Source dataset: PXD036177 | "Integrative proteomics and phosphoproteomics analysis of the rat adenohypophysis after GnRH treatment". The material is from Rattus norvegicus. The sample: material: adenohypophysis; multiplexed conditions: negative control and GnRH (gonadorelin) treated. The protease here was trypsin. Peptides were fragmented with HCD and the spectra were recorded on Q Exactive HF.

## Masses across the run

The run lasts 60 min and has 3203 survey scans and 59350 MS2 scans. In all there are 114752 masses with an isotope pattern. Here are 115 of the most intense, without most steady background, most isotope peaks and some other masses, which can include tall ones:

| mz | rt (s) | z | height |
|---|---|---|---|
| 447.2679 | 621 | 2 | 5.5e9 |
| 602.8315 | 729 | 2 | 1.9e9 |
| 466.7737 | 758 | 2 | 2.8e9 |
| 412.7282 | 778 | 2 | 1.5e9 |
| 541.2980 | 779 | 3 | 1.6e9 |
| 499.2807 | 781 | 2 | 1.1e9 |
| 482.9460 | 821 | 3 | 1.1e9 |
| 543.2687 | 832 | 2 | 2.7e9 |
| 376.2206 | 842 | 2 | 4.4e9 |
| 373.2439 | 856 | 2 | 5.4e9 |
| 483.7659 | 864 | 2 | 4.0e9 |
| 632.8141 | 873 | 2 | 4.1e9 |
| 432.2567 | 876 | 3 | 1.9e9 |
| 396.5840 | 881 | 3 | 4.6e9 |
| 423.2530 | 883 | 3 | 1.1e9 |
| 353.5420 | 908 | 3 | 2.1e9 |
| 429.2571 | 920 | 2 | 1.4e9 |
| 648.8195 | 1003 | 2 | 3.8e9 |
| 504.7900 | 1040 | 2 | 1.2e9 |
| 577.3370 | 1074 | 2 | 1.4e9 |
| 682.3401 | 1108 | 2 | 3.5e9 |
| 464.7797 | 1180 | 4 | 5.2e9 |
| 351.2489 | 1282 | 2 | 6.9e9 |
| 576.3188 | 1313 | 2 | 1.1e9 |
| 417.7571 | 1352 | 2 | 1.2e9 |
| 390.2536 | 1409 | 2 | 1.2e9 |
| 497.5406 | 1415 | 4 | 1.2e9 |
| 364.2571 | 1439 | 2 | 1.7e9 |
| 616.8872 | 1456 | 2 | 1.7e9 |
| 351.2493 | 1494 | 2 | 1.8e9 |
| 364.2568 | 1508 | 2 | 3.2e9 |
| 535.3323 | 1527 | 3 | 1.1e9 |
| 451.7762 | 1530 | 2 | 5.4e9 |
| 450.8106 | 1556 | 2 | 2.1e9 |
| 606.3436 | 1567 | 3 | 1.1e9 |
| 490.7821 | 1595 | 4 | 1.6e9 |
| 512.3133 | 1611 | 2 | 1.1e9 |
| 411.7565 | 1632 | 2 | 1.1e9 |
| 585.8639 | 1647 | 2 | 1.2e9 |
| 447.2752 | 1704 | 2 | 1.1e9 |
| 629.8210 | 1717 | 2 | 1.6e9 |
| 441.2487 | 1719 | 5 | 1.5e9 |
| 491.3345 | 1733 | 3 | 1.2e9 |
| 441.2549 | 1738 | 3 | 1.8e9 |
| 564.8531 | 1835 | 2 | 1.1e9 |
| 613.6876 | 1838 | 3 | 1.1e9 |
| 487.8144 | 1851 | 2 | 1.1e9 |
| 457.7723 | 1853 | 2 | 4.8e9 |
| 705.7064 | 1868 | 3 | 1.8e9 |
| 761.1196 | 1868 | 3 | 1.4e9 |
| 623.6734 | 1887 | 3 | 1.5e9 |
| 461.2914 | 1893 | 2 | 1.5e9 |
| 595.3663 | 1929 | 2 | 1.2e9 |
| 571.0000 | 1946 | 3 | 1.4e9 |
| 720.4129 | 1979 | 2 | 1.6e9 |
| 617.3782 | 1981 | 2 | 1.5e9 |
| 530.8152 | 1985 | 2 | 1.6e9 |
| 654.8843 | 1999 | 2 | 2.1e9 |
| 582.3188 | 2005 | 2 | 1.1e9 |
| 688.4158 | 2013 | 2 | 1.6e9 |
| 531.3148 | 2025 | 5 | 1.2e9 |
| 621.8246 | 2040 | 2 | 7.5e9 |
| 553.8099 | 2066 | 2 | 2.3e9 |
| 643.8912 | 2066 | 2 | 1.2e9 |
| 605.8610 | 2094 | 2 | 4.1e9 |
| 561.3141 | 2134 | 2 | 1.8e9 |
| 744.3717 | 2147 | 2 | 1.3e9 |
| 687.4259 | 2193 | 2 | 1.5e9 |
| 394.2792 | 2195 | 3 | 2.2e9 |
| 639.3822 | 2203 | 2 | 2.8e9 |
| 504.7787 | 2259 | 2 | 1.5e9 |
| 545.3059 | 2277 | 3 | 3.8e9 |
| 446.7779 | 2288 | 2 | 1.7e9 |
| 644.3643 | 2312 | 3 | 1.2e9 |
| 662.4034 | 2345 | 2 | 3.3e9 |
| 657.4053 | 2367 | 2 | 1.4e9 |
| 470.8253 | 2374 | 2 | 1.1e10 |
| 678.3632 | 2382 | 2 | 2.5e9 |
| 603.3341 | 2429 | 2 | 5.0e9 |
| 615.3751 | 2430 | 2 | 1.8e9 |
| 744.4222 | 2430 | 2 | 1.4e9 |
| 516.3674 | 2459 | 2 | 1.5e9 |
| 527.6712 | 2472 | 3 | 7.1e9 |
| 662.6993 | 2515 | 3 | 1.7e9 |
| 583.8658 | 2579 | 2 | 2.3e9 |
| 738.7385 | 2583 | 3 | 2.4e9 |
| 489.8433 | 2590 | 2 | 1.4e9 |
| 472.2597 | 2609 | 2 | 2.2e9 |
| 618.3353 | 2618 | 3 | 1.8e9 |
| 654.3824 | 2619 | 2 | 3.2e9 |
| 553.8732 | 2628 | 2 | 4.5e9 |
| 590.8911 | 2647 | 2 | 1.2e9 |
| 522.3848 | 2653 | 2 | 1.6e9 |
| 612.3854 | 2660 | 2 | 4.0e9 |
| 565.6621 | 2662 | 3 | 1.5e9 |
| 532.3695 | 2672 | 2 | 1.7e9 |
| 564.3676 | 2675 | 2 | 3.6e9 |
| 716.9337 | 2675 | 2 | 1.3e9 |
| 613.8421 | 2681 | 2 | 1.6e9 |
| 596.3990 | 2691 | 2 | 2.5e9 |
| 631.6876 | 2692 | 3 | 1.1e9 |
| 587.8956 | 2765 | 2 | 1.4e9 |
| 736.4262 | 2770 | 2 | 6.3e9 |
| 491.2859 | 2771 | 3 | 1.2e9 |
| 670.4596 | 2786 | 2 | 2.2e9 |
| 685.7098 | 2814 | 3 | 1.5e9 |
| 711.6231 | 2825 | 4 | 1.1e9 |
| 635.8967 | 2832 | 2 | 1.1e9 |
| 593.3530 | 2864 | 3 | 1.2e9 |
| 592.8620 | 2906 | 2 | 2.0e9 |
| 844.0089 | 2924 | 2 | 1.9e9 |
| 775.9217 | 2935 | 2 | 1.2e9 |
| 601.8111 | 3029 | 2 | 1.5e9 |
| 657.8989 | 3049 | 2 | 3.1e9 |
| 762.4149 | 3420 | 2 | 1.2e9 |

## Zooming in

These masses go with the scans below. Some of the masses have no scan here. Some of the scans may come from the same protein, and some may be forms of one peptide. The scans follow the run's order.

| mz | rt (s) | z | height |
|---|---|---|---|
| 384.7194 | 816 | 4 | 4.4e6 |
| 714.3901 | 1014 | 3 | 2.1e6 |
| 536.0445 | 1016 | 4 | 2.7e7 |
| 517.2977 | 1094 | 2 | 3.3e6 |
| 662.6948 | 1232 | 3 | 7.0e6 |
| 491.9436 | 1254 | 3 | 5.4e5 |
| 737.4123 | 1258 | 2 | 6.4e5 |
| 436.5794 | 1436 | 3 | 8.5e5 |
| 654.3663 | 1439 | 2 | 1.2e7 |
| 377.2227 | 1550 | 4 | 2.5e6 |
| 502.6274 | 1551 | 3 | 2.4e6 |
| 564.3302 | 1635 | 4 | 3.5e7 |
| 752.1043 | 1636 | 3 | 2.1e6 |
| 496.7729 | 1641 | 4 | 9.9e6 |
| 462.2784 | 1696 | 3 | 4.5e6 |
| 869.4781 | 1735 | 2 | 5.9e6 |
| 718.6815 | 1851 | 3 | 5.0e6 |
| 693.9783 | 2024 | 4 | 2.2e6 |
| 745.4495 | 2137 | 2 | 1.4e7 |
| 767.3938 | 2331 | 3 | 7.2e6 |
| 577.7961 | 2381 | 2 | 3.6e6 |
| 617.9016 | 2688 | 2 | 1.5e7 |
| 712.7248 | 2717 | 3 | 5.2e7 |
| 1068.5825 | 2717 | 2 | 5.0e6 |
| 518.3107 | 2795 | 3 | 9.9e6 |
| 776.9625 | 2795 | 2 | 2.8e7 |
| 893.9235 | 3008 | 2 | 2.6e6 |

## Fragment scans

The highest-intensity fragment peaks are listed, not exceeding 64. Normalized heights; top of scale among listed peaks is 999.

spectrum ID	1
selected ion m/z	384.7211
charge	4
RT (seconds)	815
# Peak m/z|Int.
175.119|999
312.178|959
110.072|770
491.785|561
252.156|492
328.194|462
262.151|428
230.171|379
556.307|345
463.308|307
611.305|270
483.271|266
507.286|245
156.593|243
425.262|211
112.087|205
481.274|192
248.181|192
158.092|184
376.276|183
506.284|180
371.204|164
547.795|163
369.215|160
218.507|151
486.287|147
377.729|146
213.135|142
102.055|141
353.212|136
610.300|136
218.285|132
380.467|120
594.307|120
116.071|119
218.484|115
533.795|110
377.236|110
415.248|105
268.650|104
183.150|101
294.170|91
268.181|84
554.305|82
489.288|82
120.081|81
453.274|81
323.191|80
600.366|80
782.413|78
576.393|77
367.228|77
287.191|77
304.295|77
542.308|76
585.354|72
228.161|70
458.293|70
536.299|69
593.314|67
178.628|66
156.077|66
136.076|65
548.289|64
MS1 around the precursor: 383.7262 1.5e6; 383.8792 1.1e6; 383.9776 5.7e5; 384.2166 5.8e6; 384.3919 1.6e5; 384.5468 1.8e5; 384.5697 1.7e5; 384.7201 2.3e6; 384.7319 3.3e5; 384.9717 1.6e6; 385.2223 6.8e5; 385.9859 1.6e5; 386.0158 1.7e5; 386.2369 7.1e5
Assignment: [TMT6plex]-RRPDLDEIHR
Confidence in the match: 95%
Source protein: Zinc finger protein 593 (Zfp593, F7FMG9)
Interpreted peaks: immonium E (102.055), immonium H (110.072), immonium R-NH3 (112.087), y2(2+) (156.593), y1-NH3 (158.092), y1 (175.119), y3(2+) (213.135), tag ion (230.171), b4(3+) (252.156), y4-H2O(2+) (268.650), y2-H2O (294.170), y2 (312.178), b6(3+) (328.194), b4-NH3(2+) (369.215), b7(3+) (371.204), b4(2+) (377.729), parent-NH3(4+) (380.467), y3 (425.262), b6-NH3(2+) (483.271), b6(2+) (491.785), y4-H2O (536.299), b7-NH3(2+) (547.795), y4 (554.305), b7(2+) (556.307), y6 (782.413)

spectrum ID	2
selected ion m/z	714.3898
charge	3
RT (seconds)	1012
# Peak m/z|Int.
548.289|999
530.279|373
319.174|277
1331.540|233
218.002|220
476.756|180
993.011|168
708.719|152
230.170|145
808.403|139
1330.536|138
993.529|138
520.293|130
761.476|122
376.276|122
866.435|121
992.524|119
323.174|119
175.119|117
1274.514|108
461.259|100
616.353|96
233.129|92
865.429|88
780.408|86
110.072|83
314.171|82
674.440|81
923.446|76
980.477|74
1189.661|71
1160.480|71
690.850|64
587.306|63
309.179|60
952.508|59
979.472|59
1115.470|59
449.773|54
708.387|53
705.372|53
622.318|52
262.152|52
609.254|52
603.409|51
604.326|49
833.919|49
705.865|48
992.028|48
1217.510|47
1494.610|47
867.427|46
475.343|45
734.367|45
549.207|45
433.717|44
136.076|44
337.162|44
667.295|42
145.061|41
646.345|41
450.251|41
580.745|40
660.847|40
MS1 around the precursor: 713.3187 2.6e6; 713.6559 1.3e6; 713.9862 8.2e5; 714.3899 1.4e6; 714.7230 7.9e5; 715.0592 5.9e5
Assignment: [TMT6plex]-QERPPDYQHSAQVK[TMT6plex]
Confidence in the match: 99%
Source protein: Extended synaptotagmin 2 (Esyt2, A0ABK0L8J3)
Interpreted peaks: immonium H (110.072), immonium Y (136.076), tag ion (230.170), y1 (376.276), y6(2+) (449.773), y2 (475.343), b6(2+) (476.756), y3 (603.409), b8(2+) (622.318), y4 (674.440), b9(2+) (690.850), parent-H2O(3+) (708.387), parent-NH3(3+) (708.719), b10(2+) (734.367), y5 (761.476), b12(2+) (833.919), b6 (952.508), y8 (1189.661)

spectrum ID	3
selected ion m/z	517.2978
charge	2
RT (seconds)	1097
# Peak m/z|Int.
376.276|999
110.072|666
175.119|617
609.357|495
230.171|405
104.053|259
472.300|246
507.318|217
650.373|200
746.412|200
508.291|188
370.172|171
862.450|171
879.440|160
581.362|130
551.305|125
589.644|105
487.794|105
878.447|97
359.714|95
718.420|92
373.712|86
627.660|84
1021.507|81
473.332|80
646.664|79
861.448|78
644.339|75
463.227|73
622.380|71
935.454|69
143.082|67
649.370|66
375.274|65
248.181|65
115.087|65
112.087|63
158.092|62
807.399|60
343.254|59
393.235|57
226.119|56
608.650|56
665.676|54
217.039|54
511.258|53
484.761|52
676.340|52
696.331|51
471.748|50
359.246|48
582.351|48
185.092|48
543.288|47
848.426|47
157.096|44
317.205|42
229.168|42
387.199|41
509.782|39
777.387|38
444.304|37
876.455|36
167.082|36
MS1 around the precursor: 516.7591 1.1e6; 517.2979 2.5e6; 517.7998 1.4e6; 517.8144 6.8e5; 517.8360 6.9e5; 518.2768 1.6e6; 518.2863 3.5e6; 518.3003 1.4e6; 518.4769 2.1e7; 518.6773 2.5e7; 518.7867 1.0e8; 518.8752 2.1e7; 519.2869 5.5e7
Assignment: unknown

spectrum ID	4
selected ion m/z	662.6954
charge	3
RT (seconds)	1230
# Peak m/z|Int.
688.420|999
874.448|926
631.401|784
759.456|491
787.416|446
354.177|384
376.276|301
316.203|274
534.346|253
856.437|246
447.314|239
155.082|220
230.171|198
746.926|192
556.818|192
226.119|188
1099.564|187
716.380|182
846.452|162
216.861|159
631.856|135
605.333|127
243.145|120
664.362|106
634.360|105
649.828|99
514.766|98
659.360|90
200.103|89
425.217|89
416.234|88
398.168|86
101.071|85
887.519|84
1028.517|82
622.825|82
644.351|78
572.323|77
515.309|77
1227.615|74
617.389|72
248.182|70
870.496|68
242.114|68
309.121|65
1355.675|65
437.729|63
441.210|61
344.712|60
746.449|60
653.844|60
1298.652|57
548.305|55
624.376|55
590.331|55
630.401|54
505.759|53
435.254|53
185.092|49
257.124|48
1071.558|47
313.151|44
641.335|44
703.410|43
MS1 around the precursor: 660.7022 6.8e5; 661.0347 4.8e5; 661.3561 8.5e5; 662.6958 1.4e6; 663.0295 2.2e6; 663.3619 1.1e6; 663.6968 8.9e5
Assignment: [TMT6plex]-GEVGSGASPGAQAGPSAK[TMT6plex]
Confidence in the match: 99%
Source protein: Ubiquitin carboxyl-terminal hydrolase 19 (Usp19, Q6J1Y9)
Interpreted peaks: immonium Q (101.071), int(PG) (155.082), int(SP) (185.092), int(AQ) (200.103), int(PGA) (226.119), tag ion (230.171), int(SPG) (242.114), int(GAQ) (257.124), int(GASP) (313.151), y4(2+) (316.203), y5(2+) (344.712), int(PGAQ) (354.177), y1 (376.276), b2 (416.234), int(PGAQA) (425.217), y7-H2O(2+) (435.254), y2 (447.314), b3 (515.309), y3 (534.346), y10-NH3(2+) (548.305), y10(2+) (556.818), b4 (572.323), y4 (631.401), b5 (659.360), y13(2+) (664.362), y5 (688.420), b6 (716.380), y6 (759.456), b7 (787.416), a8 (846.452), b8-H2O (856.437), y7-NH3 (870.496), b8 (874.448), y7 (887.519), b10 (1028.517), a11 (1071.558), b11 (1099.564), b12 (1227.615), b13 (1298.652), b14 (1355.675)

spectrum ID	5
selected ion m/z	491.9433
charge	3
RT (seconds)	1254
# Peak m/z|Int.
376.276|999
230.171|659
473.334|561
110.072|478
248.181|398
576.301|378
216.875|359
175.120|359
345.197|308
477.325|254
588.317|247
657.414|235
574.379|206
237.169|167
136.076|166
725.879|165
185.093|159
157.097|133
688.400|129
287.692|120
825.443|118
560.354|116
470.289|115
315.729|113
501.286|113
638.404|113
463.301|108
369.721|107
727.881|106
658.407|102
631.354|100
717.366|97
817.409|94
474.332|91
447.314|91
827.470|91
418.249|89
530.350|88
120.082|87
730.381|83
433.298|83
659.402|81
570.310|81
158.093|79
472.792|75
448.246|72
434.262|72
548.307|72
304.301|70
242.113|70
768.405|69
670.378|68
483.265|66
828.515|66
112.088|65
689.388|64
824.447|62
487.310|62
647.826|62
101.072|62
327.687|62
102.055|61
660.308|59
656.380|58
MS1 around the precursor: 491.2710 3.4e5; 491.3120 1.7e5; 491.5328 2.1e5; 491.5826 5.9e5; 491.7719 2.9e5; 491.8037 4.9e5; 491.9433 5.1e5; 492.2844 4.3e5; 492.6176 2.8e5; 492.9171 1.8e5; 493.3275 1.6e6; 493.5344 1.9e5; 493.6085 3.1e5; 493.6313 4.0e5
Assignment: [TMT6plex]-MSQPGSPSPK[TMT6plex]
Confidence in the match: 99%
Source protein: Chromodomain-helicase-DNA-binding protein 4 (Chd4, E9PU01)
Interpreted peaks: immonium Q (101.072), tag ion (230.171), y2(2+) (237.169), int(PGS) (242.113), y1 (376.276), b2 (448.246), y2 (473.334), a3 (548.307), y3 (560.354), b3 (576.301), y4 (657.414), b5 (730.381), b6 (817.409)

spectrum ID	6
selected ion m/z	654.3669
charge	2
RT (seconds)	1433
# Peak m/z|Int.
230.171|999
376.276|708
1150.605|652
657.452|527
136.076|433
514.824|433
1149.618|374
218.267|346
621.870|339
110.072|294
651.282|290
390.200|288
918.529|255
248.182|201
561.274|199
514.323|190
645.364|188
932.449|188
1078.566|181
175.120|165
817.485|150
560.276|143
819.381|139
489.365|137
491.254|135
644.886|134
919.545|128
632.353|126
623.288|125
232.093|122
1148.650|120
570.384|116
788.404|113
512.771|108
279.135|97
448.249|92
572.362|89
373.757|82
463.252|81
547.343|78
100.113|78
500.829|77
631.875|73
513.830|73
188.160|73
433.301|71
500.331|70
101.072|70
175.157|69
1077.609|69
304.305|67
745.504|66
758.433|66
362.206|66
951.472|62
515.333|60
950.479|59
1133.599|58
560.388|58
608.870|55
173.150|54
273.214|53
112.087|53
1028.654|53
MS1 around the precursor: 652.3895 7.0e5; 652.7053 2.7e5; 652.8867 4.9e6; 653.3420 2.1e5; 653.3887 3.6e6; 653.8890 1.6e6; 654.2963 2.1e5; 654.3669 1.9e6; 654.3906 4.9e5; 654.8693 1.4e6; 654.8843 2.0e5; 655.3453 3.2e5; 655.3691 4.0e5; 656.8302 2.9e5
Assignment: [TMT6plex]-C[Carbamidomethyl]TC[Carbamidomethyl]PALK[TMT6plex]
Confidence in the match: 99%
Source protein: Chromodomain-helicase-DNA-binding protein 4 (Chd4, E9PU01)
Interpreted peaks: tag ion (230.171), a1 (362.206), y1 (376.276), b1 (390.200), a2 (463.252), y2 (489.365), b2 (491.254), y3 (560.388), a3 (623.288), parent-H2O(2+) (645.364), b3 (651.282), y4 (657.452), y5 (817.485), b5 (819.381), y6 (918.529), b6 (932.449)

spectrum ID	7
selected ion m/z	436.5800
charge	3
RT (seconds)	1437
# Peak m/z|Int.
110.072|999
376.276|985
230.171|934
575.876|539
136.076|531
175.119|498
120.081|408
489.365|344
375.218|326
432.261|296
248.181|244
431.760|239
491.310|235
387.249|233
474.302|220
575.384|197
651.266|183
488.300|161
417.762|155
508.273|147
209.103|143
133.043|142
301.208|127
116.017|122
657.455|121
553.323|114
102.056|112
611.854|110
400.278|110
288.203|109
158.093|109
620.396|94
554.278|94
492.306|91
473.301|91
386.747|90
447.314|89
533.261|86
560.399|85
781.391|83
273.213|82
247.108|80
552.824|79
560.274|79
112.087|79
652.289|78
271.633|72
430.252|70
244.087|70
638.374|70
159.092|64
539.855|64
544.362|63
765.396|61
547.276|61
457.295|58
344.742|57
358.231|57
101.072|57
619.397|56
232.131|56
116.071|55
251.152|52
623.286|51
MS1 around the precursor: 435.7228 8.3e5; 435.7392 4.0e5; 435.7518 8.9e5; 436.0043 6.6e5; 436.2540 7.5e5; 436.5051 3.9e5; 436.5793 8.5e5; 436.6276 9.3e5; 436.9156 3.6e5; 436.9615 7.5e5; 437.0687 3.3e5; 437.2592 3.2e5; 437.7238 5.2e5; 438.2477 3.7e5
The same neutral mass as scan 6, in a different charge state and at about the same time. Recurring here: that scan's y1, y2, y3 and y4.
Assignment: [TMT6plex]-C[Carbamidomethyl]TC[Carbamidomethyl]PALK[TMT6plex]
Confidence in the match: 95%
Source protein: Chromodomain-helicase-DNA-binding protein 4 (Chd4, E9PU01)
Interpreted peaks: immonium C(cam) (133.043), tag ion (230.171), y1 (376.276), y2 (489.365), y3 (560.399), a3 (623.286), b3 (651.266), y4 (657.455)

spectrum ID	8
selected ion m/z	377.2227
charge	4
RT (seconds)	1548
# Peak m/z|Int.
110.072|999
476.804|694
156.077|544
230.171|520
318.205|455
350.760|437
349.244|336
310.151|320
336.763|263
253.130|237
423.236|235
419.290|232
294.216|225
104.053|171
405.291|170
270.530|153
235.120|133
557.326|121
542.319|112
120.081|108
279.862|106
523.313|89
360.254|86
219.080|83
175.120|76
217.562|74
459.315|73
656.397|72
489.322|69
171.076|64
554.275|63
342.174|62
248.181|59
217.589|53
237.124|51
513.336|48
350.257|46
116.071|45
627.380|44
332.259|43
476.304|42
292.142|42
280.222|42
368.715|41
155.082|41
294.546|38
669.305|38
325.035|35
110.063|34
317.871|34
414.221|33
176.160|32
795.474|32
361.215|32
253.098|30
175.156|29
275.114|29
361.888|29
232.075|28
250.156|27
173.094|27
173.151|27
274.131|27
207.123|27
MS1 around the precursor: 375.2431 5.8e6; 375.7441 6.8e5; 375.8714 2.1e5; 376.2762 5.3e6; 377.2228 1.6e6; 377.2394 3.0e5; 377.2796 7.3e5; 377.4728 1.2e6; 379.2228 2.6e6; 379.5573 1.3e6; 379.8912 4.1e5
Assignment: [TMT6plex]-K[TMT6plex]LHDMLGPH
Confidence in the match: 99%
Source protein: Chromodomain-helicase-DNA-binding protein 4 (Chd4, E9PU01)
Interpreted peaks: immonium M (104.053), immonium H (110.072), int(GP) (155.082), y1 (156.077), tag ion (230.171), y2-H2O (235.120), y2 (253.130), b3(3+) (279.862), y3-H2O (292.142), b1(2+) (294.216), y3 (310.151), b4(3+) (318.205), b2(2+) (350.760), b5(3+) (361.888), b3(2+) (419.290), y4 (423.236), b4(2+) (476.804), b5(2+) (542.319), y5 (554.275), b7(2+) (627.380), y6 (669.305)

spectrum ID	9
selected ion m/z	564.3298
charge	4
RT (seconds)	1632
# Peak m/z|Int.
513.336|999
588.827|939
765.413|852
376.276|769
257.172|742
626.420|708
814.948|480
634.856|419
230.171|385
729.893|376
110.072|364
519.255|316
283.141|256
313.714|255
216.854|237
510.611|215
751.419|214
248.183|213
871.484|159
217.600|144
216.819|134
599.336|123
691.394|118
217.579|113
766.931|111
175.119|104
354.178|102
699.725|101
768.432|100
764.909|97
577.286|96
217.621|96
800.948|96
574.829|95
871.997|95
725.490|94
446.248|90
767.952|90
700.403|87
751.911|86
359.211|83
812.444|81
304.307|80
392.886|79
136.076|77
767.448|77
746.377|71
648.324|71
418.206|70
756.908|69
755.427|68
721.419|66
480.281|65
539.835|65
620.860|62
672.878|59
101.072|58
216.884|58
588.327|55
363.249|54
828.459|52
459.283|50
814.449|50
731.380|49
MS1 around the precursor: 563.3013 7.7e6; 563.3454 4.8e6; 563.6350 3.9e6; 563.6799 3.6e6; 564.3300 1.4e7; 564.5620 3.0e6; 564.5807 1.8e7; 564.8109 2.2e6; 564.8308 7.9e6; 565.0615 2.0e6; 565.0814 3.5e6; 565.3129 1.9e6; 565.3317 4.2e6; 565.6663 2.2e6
Assignment: [TMT6plex]-ESMAGNK[TMT6plex]PANAVLHK[TMT6plex]
Confidence in the match: 99%
Source protein: Chromodomain-helicase-DNA-binding protein 4 (Chd4, E9PU01)
Interpreted peaks: immonium H (110.072), tag ion (230.171), y2(2+) (257.172), int(PAN) (283.141), y3(2+) (313.714), int(PANA) (354.178), b1 (359.211), y4(2+) (363.249), y1 (376.276), b2 (446.248), y2 (513.336), y8(2+) (539.835), b3 (577.286), b7(2+) (588.827), y3 (626.420), b4 (648.324), b9(2+) (672.878), y4 (725.490), b10(2+) (729.893), b11(2+) (765.413), b12(2+) (814.948), b13(2+) (871.484)

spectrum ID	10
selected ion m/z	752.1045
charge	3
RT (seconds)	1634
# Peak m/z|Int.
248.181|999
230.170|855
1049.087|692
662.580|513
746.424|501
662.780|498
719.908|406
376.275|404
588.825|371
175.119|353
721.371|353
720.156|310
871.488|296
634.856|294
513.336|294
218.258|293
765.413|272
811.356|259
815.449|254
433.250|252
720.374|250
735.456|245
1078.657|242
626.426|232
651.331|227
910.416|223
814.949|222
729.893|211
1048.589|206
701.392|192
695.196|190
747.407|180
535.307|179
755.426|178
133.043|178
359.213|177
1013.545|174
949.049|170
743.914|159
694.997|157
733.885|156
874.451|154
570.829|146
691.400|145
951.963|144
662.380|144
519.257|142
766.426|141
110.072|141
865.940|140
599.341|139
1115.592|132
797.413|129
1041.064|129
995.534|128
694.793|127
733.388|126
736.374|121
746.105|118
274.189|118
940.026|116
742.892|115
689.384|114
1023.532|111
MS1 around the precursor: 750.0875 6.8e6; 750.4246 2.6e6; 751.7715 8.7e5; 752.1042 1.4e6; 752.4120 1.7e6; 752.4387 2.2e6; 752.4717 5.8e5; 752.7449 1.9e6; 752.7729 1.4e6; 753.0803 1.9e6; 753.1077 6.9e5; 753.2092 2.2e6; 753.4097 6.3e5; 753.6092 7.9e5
The same neutral mass as scan 9, at another charge and at about the same time. The peaks in common include scan 9's b7(2+), b10(2+), b11(2+), b12(2+), b13(2+), y1, y2 and y3.
Assignment: [TMT6plex]-ESMAGNK[TMT6plex]PANAVLHK[TMT6plex]
Confidence in the match: 99%
Source protein: Chromodomain-helicase-DNA-binding protein 4 (Chd4, E9PU01)
Interpreted peaks: immonium H (110.072), tag ion (230.170), b1 (359.213), y1 (376.275), y2 (513.336), b7(2+) (588.825), y3 (626.426), b10(2+) (729.893), parent-H2O(3+) (746.105), parent-NH3(3+) (746.424), b11(2+) (765.413), b12(2+) (814.949), b12(2+) 13C (815.449), b13(2+) (871.488), b14(2+) (940.026), y8 (1078.657)

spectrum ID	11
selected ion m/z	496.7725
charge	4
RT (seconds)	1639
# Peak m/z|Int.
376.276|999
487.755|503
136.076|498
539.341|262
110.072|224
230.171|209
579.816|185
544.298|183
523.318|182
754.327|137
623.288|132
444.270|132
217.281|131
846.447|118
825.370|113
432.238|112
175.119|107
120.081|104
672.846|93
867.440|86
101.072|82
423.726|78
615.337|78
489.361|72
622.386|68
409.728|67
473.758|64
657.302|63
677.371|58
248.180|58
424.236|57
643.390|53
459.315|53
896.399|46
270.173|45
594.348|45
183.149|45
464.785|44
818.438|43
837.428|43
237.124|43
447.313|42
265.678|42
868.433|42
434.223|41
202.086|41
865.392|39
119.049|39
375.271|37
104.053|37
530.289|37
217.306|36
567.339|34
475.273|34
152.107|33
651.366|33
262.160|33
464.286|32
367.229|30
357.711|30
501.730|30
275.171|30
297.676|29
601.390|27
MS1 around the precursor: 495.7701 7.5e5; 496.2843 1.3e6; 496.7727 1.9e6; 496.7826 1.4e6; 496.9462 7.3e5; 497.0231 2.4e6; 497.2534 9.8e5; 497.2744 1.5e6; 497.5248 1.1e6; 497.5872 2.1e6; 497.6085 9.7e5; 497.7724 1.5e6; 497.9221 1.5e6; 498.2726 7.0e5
Assignment: unidentified

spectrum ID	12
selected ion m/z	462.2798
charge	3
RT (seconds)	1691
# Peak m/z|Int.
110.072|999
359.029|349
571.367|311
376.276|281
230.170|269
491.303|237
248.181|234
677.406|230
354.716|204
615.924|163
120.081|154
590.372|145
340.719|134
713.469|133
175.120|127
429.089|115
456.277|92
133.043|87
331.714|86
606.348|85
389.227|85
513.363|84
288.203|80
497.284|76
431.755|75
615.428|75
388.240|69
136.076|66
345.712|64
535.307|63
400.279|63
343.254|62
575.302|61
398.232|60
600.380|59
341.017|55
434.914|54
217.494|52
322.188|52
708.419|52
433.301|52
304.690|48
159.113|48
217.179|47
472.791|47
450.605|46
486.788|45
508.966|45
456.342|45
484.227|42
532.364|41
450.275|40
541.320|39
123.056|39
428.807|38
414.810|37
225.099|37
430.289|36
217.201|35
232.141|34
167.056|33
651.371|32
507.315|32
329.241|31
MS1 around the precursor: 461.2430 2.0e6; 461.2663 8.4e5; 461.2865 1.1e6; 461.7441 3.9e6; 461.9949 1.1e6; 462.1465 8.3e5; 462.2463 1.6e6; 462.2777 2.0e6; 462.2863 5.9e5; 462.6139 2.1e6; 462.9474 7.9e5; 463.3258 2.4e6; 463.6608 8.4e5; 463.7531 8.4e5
Assignment: [TMT6plex]-ILN[Deamidated]HSVDK[TMT6plex]
Confidence in the match: 99%
Source protein: Chromodomain-helicase-DNA-binding protein 4 (Chd4, E9PU01)
Interpreted peaks: immonium H (110.072), int(HS) (225.099), tag ion (230.170), b1 (343.254), b4-H2O(2+) (345.712), b4(2+) (354.716), y1 (376.276), b5-H2O(2+) (389.227), b5(2+) (398.232), parent-H2O(3+) (456.277), b2 (456.342), y2 (491.303), b3 (571.367), y3 (590.372), y4 (677.406), b4 (708.419)

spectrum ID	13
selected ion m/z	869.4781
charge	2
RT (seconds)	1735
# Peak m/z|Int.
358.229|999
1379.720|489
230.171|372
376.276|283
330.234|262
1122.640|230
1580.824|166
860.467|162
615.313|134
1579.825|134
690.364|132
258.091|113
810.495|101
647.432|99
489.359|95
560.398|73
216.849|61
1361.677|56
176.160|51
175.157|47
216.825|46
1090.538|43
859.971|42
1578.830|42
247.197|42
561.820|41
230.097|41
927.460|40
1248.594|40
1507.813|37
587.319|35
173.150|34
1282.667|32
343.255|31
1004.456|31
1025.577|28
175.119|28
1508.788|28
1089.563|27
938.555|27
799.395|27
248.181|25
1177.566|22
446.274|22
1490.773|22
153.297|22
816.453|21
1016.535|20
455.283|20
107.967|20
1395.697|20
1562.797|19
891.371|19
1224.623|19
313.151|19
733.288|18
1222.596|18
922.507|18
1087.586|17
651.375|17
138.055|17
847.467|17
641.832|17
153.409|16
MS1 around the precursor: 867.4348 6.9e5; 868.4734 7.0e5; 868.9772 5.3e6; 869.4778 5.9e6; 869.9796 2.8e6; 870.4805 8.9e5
Assignment: [TMT6plex]-QPC[Carbamidomethyl]PSQYSAIK[TMT6plex] at M+1
Confidence in the match: 90%
Interpreted peaks: int(PC[Carbamidomethyl]-CO) (230.097), tag ion (230.171), int(PC[Carbamidomethyl]) (258.091), int(PSQ) (313.151), a1 (330.234), b1 (358.229), y1 (376.276), b2 (455.283), y2 (489.359), y3 (560.398), y8(2+) (561.820), a3 (587.319), b3 (615.313), y9(2+) (641.832), y4 (647.432), y10(2+) (690.364), b5 (799.395), y5 (810.495), parent-H2O(2+) (859.971), parent-NH3(2+) (860.467), b6 (927.460), y6 (938.555), y7 (1025.577), y8 (1122.640), b8 (1177.566), b9 (1248.594), y9 (1282.667), b10 (1361.677), y10 (1379.720)

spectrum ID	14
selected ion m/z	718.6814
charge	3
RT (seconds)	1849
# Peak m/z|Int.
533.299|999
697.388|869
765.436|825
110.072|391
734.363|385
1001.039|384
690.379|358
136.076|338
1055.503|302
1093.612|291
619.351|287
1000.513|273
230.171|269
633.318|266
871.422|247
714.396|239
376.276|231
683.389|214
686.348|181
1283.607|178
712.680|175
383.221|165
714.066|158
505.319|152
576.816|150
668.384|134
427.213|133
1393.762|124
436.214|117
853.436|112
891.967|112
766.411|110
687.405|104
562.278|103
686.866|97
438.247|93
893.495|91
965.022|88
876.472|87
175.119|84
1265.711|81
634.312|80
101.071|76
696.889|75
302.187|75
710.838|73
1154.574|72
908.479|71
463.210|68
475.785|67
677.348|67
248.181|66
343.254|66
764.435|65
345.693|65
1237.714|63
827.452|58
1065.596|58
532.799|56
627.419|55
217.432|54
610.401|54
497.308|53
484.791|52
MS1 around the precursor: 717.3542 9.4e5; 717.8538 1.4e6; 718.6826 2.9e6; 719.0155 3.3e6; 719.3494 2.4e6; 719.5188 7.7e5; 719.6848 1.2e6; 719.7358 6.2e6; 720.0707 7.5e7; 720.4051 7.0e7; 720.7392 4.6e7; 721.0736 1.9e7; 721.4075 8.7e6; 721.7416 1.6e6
Assignment: [TMT6plex]-FGGQAYSDVEHTAVQC[Carbamidomethyl]R
Confidence in the match: 99%
Source protein: TM2 domain-containing protein 2 (Tm2d2, Q566R2)
Interpreted peaks: immonium Q (101.071), immonium H (110.072), immonium Y (136.076), y1 (175.119), tag ion (230.171), y7-H2O(2+) (427.213), y7(2+) (436.214), y3 (463.210), y4 (562.278), y5 (633.318), b5 (690.379), b11(2+) (710.838), parent-H2O(3+) (712.680), y6 (734.363), b6 (853.436), y7 (871.422), b8 (1055.503), b9 (1154.574), b10 (1283.607)

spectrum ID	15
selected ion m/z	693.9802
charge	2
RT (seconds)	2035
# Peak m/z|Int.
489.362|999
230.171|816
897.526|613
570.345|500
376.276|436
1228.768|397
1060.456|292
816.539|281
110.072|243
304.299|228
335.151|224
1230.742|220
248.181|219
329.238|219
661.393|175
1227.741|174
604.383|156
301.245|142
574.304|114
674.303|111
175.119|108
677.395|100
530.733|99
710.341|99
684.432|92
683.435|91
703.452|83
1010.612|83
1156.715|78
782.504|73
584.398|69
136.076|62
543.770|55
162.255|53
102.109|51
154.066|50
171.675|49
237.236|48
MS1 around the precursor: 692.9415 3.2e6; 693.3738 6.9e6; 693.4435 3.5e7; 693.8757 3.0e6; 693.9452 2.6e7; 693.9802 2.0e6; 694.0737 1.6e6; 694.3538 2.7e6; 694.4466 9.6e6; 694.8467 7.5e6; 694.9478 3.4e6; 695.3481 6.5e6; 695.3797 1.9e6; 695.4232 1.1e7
Assignment: unassigned

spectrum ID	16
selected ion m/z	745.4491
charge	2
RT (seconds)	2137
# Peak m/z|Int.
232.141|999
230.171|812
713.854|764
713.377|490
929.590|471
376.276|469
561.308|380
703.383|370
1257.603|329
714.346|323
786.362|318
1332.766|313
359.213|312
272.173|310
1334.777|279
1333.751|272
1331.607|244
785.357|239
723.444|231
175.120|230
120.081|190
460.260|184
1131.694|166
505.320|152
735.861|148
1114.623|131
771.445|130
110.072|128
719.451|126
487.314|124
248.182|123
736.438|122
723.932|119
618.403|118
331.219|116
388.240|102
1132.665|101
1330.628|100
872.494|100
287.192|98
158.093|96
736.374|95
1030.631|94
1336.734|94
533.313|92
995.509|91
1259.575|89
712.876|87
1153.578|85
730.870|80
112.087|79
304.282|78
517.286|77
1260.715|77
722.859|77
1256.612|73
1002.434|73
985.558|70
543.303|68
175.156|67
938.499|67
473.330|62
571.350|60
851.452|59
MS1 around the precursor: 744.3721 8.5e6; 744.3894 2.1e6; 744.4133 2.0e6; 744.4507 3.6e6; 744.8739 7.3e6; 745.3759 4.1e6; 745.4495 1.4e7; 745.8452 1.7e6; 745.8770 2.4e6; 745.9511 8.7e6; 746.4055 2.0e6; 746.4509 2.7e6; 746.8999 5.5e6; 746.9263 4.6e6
Assignment: [TMT6plex]-ETTPLTIEK[TMT6plex]
Confidence in the match: 99%
Source protein: G1/S-specific cyclin-D3 (Ccnd3, P48961)
Interpreted peaks: tag ion (230.171), a1 (331.219), b1 (359.213), y1 (376.276), b2 (460.260), y2-H2O (487.314), y2 (505.320), a3 (533.313), b3-H2O (543.303), b3 (561.308), y3 (618.403), y4 (719.451), parent-H2O(2+) (736.438), b5 (771.445), b6 (872.494), y6 (929.590), y7 (1030.631), b8 (1114.623), y8 (1131.694)

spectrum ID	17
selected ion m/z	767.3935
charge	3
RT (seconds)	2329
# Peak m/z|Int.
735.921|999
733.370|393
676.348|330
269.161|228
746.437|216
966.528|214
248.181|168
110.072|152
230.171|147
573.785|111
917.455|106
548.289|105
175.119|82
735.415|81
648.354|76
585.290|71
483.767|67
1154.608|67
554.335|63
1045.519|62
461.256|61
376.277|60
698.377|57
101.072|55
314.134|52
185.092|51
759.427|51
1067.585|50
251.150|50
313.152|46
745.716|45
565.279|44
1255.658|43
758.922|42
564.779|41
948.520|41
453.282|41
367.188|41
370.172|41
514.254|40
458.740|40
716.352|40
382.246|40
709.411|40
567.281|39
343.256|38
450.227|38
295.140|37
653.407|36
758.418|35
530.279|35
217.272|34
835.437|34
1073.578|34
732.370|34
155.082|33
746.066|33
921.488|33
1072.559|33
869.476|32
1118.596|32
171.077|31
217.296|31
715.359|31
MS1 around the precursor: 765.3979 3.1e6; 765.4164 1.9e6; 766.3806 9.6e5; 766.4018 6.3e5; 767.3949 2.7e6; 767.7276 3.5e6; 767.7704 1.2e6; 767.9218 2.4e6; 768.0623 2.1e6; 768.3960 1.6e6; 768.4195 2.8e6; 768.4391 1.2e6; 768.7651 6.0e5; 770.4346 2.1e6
Assignment: [TMT6plex]-GSSSQGPSQTSTPTDVTAIHL
Confidence in the match: 99%
Source protein: G1/S-specific cyclin-D3 (Ccnd3, P48961)
Interpreted peaks: immonium Q (101.072), immonium H (110.072), int(GP) (155.082), int(PS) (185.092), tag ion (230.171), y2-H2O (251.150), y2 (269.161), int(PSQ-H2O) (295.140), int(PSQ) (313.152), int(PTD) (314.134), int(SQGP) (370.172), y3 (382.246), y4 (453.282), b3 (461.256), y9(2+) (483.767), int(PTDVT) (514.254), b4-H2O (530.279), b4 (548.289), y5 (554.335), int(PTDVTA) (585.290), a5 (648.354), b5 (676.348), b6-H2O (715.359), b6 (733.370), y8 (869.476), b8 (917.455), y9-H2O (948.520), y9 (966.528), b9 (1045.519), y10 (1067.585), y11 (1154.608), y12 (1255.658)

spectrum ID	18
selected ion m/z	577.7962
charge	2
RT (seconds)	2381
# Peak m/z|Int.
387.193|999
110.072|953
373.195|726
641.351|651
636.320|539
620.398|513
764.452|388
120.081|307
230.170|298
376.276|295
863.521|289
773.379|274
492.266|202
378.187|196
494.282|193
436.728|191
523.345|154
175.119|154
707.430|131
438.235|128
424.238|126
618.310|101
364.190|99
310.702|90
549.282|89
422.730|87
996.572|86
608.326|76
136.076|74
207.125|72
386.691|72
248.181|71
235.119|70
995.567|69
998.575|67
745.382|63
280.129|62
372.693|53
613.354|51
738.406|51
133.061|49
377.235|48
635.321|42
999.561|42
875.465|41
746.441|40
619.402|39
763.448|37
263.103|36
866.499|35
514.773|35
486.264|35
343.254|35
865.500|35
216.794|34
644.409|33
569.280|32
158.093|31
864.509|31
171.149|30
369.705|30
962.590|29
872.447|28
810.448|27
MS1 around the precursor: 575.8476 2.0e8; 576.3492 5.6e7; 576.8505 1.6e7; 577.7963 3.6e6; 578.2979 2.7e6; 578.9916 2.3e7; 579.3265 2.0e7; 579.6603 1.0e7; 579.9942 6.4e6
Assignment: [TMT6plex]-TYFPHFN
Confidence in the match: 95%
Source protein: Alpha globin (Hba-a3, A0A9K3Y8D0)
Interpreted peaks: immonium H (110.072), immonium F (120.081), y1 (133.061), immonium Y (136.076), tag ion (230.170), y2-NH3 (263.103), y2 (280.129), b5(2+) (438.235), b2 (494.282), parent-NH3(2+) (569.280), a3 (613.354), b3 (641.351), b4 (738.406), b5 (875.465)

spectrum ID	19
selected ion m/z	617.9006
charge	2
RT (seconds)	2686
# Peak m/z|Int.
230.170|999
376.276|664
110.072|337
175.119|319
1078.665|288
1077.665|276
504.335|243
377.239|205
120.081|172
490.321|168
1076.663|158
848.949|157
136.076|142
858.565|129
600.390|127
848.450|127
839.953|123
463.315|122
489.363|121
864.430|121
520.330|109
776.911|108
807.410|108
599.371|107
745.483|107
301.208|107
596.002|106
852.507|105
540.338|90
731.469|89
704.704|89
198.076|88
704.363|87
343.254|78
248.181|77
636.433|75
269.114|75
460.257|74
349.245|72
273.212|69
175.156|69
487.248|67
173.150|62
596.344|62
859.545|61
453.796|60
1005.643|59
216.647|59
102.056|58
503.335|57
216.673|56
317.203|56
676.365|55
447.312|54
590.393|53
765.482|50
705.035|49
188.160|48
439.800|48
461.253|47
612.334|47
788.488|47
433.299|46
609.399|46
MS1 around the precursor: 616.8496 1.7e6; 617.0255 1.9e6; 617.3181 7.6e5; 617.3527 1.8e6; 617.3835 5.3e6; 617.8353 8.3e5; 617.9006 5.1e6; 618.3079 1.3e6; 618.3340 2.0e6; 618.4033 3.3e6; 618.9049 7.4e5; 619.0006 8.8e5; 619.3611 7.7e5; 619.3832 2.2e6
Assignment: [TMT6plex]-FLQLGAK[TMT6plex]
Confidence in the match: 95%
Source protein: Mitochondrial inner membrane m-AAA protease component paraplegin (Spg7, Q7TT47)
Interpreted peaks: immonium F (120.081), tag ion (230.170), a1 (349.245), y1 (376.276), b1 (377.239), y2 (447.312), b2 (490.321), y3 (504.335), a3 (590.393), y4-NH3 (600.390), parent-NH3(2+) (609.399), b4 (731.469), y5 (745.483), b5 (788.488), y6 (858.565)
Likely also present: [TMT6plex]-DLFSDGHSEFLK[TMT6plex], 3+, precursor 618.33. Ions: y2 (489.363), y3 (636.433), b5 (807.410), y5 (852.507), b6 (864.430)

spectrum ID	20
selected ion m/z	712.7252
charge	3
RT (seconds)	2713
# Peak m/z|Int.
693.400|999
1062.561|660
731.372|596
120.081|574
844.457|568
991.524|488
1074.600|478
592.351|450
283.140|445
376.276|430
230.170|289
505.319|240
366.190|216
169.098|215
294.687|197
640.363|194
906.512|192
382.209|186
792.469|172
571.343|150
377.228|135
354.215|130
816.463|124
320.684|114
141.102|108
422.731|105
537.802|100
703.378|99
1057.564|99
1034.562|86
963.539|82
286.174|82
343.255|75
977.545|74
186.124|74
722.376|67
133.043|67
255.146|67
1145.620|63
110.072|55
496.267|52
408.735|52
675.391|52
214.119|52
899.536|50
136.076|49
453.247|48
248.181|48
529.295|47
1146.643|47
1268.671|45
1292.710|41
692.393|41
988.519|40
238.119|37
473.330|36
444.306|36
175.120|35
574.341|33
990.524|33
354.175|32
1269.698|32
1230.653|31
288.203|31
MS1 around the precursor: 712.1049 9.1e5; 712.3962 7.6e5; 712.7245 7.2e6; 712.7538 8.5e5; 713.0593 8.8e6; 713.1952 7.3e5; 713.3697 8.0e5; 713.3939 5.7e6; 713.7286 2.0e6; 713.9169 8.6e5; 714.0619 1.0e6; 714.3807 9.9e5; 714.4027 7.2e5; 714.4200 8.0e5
Assignment: [TMT6plex]-LGGNC[Carbamidomethyl]IFAPANVTSEK[TMT6plex]
Confidence in the match: 99%
Source protein: 3-hydroxyacyl-CoA dehydrogenase type-2 (Hsd17b10, O70351)
Interpreted peaks: immonium F (120.081), immonium C(cam) (133.043), int(AP-CO) (141.102), int(AP) (169.098), int(NV-CO) (186.124), int(NV) (214.119), tag ion (230.170), int(PAN) (283.140), b1 (343.255), int(APAN) (354.175), y1 (376.276), int(PANV) (382.209), y2 (505.319), y8-NH3(2+) (529.295), y8(2+) (537.802), b4 (571.343), y3-H2O (574.341), y3 (592.351), y4-H2O (675.391), y4 (693.400), a5 (703.378), b5 (731.372), y5 (792.469), a6 (816.463), b6 (844.457), y6 (906.512), y7 (977.545), b7 (991.524), a8 (1034.562), b8 (1062.561), y8 (1074.600), b10 (1230.653), y10 (1292.710)

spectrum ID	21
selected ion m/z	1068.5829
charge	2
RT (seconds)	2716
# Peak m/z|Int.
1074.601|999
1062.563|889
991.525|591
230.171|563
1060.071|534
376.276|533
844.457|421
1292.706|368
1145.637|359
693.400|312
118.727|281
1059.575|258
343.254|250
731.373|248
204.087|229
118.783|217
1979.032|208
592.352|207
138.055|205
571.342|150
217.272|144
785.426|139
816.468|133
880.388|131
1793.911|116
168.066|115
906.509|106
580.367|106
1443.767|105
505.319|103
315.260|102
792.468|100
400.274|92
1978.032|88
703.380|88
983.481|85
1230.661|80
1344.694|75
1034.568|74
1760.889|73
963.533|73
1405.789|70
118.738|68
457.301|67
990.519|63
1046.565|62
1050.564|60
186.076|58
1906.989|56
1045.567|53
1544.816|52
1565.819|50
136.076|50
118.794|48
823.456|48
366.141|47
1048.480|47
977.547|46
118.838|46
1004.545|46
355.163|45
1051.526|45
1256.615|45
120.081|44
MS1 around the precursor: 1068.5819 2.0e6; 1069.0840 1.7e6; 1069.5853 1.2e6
The same neutral mass as scan 20, in a different charge state and at about the same time. The peaks in common include scan 20's y2, y3, y4, y5, y6, y7, y8 and y10.
Assignment: [TMT6plex]-LGGNC[Carbamidomethyl]IFAPANVTSEK[TMT6plex]
Confidence in the match: 99%
Source protein: 3-hydroxyacyl-CoA dehydrogenase type-2 (Hsd17b10, O70351)
Interpreted peaks: immonium F (120.081), tag ion (230.171), a1 (315.260), b1 (343.254), y1 (376.276), b2 (400.274), b3 (457.301), y2 (505.319), b4 (571.342), y3 (592.352), y4 (693.400), a5 (703.380), b5 (731.373), y5 (792.468), b6 (844.457), y6 (906.509), a7 (963.533), y7 (977.547), b7 (991.525), a8 (1034.568), parent-H2O(2+) (1059.575), parent-NH3(2+) (1060.071), b8 (1062.563), y8 (1074.601), y9 (1145.637), b10 (1230.661), y10 (1292.706), b11 (1344.694), y11 (1405.789), b12 (1443.767), b13 (1544.816), y12 (1565.819), b15 (1760.889), y15 (1793.911)

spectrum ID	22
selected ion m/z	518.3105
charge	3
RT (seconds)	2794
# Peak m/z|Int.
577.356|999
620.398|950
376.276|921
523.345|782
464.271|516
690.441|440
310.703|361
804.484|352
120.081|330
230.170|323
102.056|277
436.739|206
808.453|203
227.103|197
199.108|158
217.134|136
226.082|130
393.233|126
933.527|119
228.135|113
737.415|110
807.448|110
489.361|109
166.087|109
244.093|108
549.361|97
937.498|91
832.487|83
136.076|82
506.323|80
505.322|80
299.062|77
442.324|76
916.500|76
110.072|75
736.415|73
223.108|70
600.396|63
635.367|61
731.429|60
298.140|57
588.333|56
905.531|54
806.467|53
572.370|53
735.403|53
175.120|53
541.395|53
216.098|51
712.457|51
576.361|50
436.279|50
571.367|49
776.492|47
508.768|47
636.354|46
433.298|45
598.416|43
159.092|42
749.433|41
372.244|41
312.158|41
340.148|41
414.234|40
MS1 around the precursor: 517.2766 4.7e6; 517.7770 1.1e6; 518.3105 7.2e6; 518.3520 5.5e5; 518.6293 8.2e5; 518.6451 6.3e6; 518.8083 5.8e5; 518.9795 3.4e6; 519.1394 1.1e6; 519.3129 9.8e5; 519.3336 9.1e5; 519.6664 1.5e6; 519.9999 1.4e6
Assignment: [TMT6plex]-YAILNEPFK[TMT6plex]
Confidence in the match: 99%
Source protein: Chromodomain-helicase-DNA-binding protein 4 (Chd4, E9PU01)
Interpreted peaks: immonium E (102.056), immonium F (120.081), immonium Y (136.076), int(EP-CO) (199.108), int(NE-CO) (216.098), int(NE-H2O) (226.082), int(EP) (227.103), int(LN) (228.135), tag ion (230.170), int(NE) (244.093), y3(2+) (310.703), y1 (376.276), b1 (393.233), a2 (436.279), b2 (464.271), y2-NH3 (506.323), y2 (523.345), a3 (549.361), b3 (577.356), y3 (620.398), b4 (690.441), y4-H2O (731.429), a5 (776.492), b5 (804.484), a6 (905.531), b6-NH3 (916.500), b6 (933.527)

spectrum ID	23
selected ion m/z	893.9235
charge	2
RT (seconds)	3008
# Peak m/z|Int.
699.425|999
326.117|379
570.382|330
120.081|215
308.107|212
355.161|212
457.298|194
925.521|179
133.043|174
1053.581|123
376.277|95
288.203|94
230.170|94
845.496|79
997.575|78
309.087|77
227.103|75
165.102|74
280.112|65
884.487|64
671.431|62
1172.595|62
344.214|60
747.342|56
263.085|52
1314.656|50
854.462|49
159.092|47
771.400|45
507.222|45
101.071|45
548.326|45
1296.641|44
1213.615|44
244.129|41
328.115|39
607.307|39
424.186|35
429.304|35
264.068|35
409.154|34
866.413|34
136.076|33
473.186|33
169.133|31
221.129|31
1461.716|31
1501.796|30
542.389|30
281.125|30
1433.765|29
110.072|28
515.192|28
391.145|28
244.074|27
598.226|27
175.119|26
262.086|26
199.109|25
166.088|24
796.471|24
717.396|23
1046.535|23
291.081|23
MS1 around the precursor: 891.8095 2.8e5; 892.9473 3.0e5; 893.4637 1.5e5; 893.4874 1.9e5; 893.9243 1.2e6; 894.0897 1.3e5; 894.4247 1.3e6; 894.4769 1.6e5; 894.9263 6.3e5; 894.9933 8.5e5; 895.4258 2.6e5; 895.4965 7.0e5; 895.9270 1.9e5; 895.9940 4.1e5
Assignment: [TMT6plex]-NLIEPEQC[Carbamidomethyl]TFC[Carbamidomethyl]F
Confidence in the match: 99%
Source protein: Ubiquitin carboxyl-terminal hydrolase 19 (Usp19, Q6J1Y9)
Interpreted peaks: immonium Q (101.071), immonium F (120.081), immonium C(cam) (133.043), y1 (166.088), int(EP-CO) (199.109), int(EP) (227.103), tag ion (230.170), int(C[Carbamidomethyl]T-H2O) (244.074), int(C[Carbamidomethyl]T) (262.086), y2-H2O (308.107), y2 (326.117), b1 (344.214), int(PEQ) (355.161), int(C[Carbamidomethyl]TF-H2O) (391.145), int(C[Carbamidomethyl]TF) (409.154), a2 (429.304), b2 (457.298), y3 (473.186), int(PEQC[Carbamidomethyl]) (515.192), a3 (542.389), b3 (570.382), a4 (671.431), b4 (699.425), b5 (796.471), b6 (925.521), b7 (1053.581), b8 (1213.615), b9-H2O (1296.641), b9 (1314.656), b10 (1461.716)

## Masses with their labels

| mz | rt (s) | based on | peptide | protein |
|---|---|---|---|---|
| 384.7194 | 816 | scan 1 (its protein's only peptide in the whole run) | [TMT6plex]-RRPDLDEIHR | Zfp593 (rests on one peptide) |
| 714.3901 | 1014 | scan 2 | [TMT6plex]-QERPPDYQHSAQVK[TMT6plex] | Esyt2 |
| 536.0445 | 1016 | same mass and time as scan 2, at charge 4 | [TMT6plex]-QERPPDYQHSAQVK[TMT6plex] | Esyt2 |
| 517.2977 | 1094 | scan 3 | unknown | - |
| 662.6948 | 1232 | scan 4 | [TMT6plex]-GEVGSGASPGAQAGPSAK[TMT6plex] | Usp19 |
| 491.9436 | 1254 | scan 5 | [TMT6plex]-MSQPGSPSPK[TMT6plex] | Chd4 |
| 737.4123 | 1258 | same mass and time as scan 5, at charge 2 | [TMT6plex]-MSQPGSPSPK[TMT6plex] | Chd4 |
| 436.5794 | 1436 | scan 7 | [TMT6plex]-C[Carbamidomethyl]TC[Carbamidomethyl]PALK[TMT6plex] | Chd4 |
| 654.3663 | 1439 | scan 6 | [TMT6plex]-C[Carbamidomethyl]TC[Carbamidomethyl]PALK[TMT6plex] | Chd4 |
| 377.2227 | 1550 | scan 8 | [TMT6plex]-K[TMT6plex]LHDMLGPH | Chd4 |
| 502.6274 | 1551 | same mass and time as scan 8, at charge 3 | [TMT6plex]-K[TMT6plex]LHDMLGPH | Chd4 |
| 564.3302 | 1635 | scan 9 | [TMT6plex]-ESMAGNK[TMT6plex]PANAVLHK[TMT6plex] | Chd4 |
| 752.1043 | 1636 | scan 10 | [TMT6plex]-ESMAGNK[TMT6plex]PANAVLHK[TMT6plex] | Chd4 |
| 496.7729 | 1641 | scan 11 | unknown | - |
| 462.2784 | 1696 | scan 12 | [TMT6plex]-ILN[Deamidated]HSVDK[TMT6plex] | Chd4 |
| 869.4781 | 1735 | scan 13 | [TMT6plex]-QPC[Carbamidomethyl]PSQYSAIK[TMT6plex] at M+1 | - |
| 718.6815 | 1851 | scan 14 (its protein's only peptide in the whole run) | [TMT6plex]-FGGQAYSDVEHTAVQC[Carbamidomethyl]R | Tm2d2 (rests on one peptide) |
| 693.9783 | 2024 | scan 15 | unknown | - |
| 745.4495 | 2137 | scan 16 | [TMT6plex]-ETTPLTIEK[TMT6plex] | Ccnd3 |
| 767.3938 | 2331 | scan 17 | [TMT6plex]-GSSSQGPSQTSTPTDVTAIHL | Ccnd3 |
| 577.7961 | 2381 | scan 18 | [TMT6plex]-TYFPHFN | Hba-a3 |
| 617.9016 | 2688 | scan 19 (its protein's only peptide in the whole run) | [TMT6plex]-FLQLGAK[TMT6plex] | Spg7 (rests on one peptide) |
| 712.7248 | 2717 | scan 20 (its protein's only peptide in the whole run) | [TMT6plex]-LGGNC[Carbamidomethyl]IFAPANVTSEK[TMT6plex] | Hsd17b10 (rests on one peptide) |
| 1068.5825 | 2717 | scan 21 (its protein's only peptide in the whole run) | [TMT6plex]-LGGNC[Carbamidomethyl]IFAPANVTSEK[TMT6plex] | Hsd17b10 (rests on one peptide) |
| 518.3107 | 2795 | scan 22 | [TMT6plex]-YAILNEPFK[TMT6plex] | Chd4 |
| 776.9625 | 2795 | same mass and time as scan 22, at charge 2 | [TMT6plex]-YAILNEPFK[TMT6plex] | Chd4 |
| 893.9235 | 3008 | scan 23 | [TMT6plex]-NLIEPEQC[Carbamidomethyl]TFC[Carbamidomethyl]F | Usp19 |

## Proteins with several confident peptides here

- Scans 4 and 23: 2 peptides of Ubiquitin carboxyl-terminal hydrolase 19 (Usp19, Q6J1Y9). These scans cover residues 190-207 and 391-402 of its 1357 residues.
- Scans 5, 6, 7, 8, 9, 10, 12 and 22: 6 peptides of Chromodomain-helicase-DNA-binding protein 4 (Chd4, E9PU01). These scans cover residues 493-499, 627-634, 945-953, 1530-1539, 1774-1782 and 1854-1868 of its 1928 residues.
- Scans 16 and 17: 2 peptides of G1/S-specific cyclin-D3 (Ccnd3, P48961). These scans cover residues 115-123 and 273-293 of its 293 residues.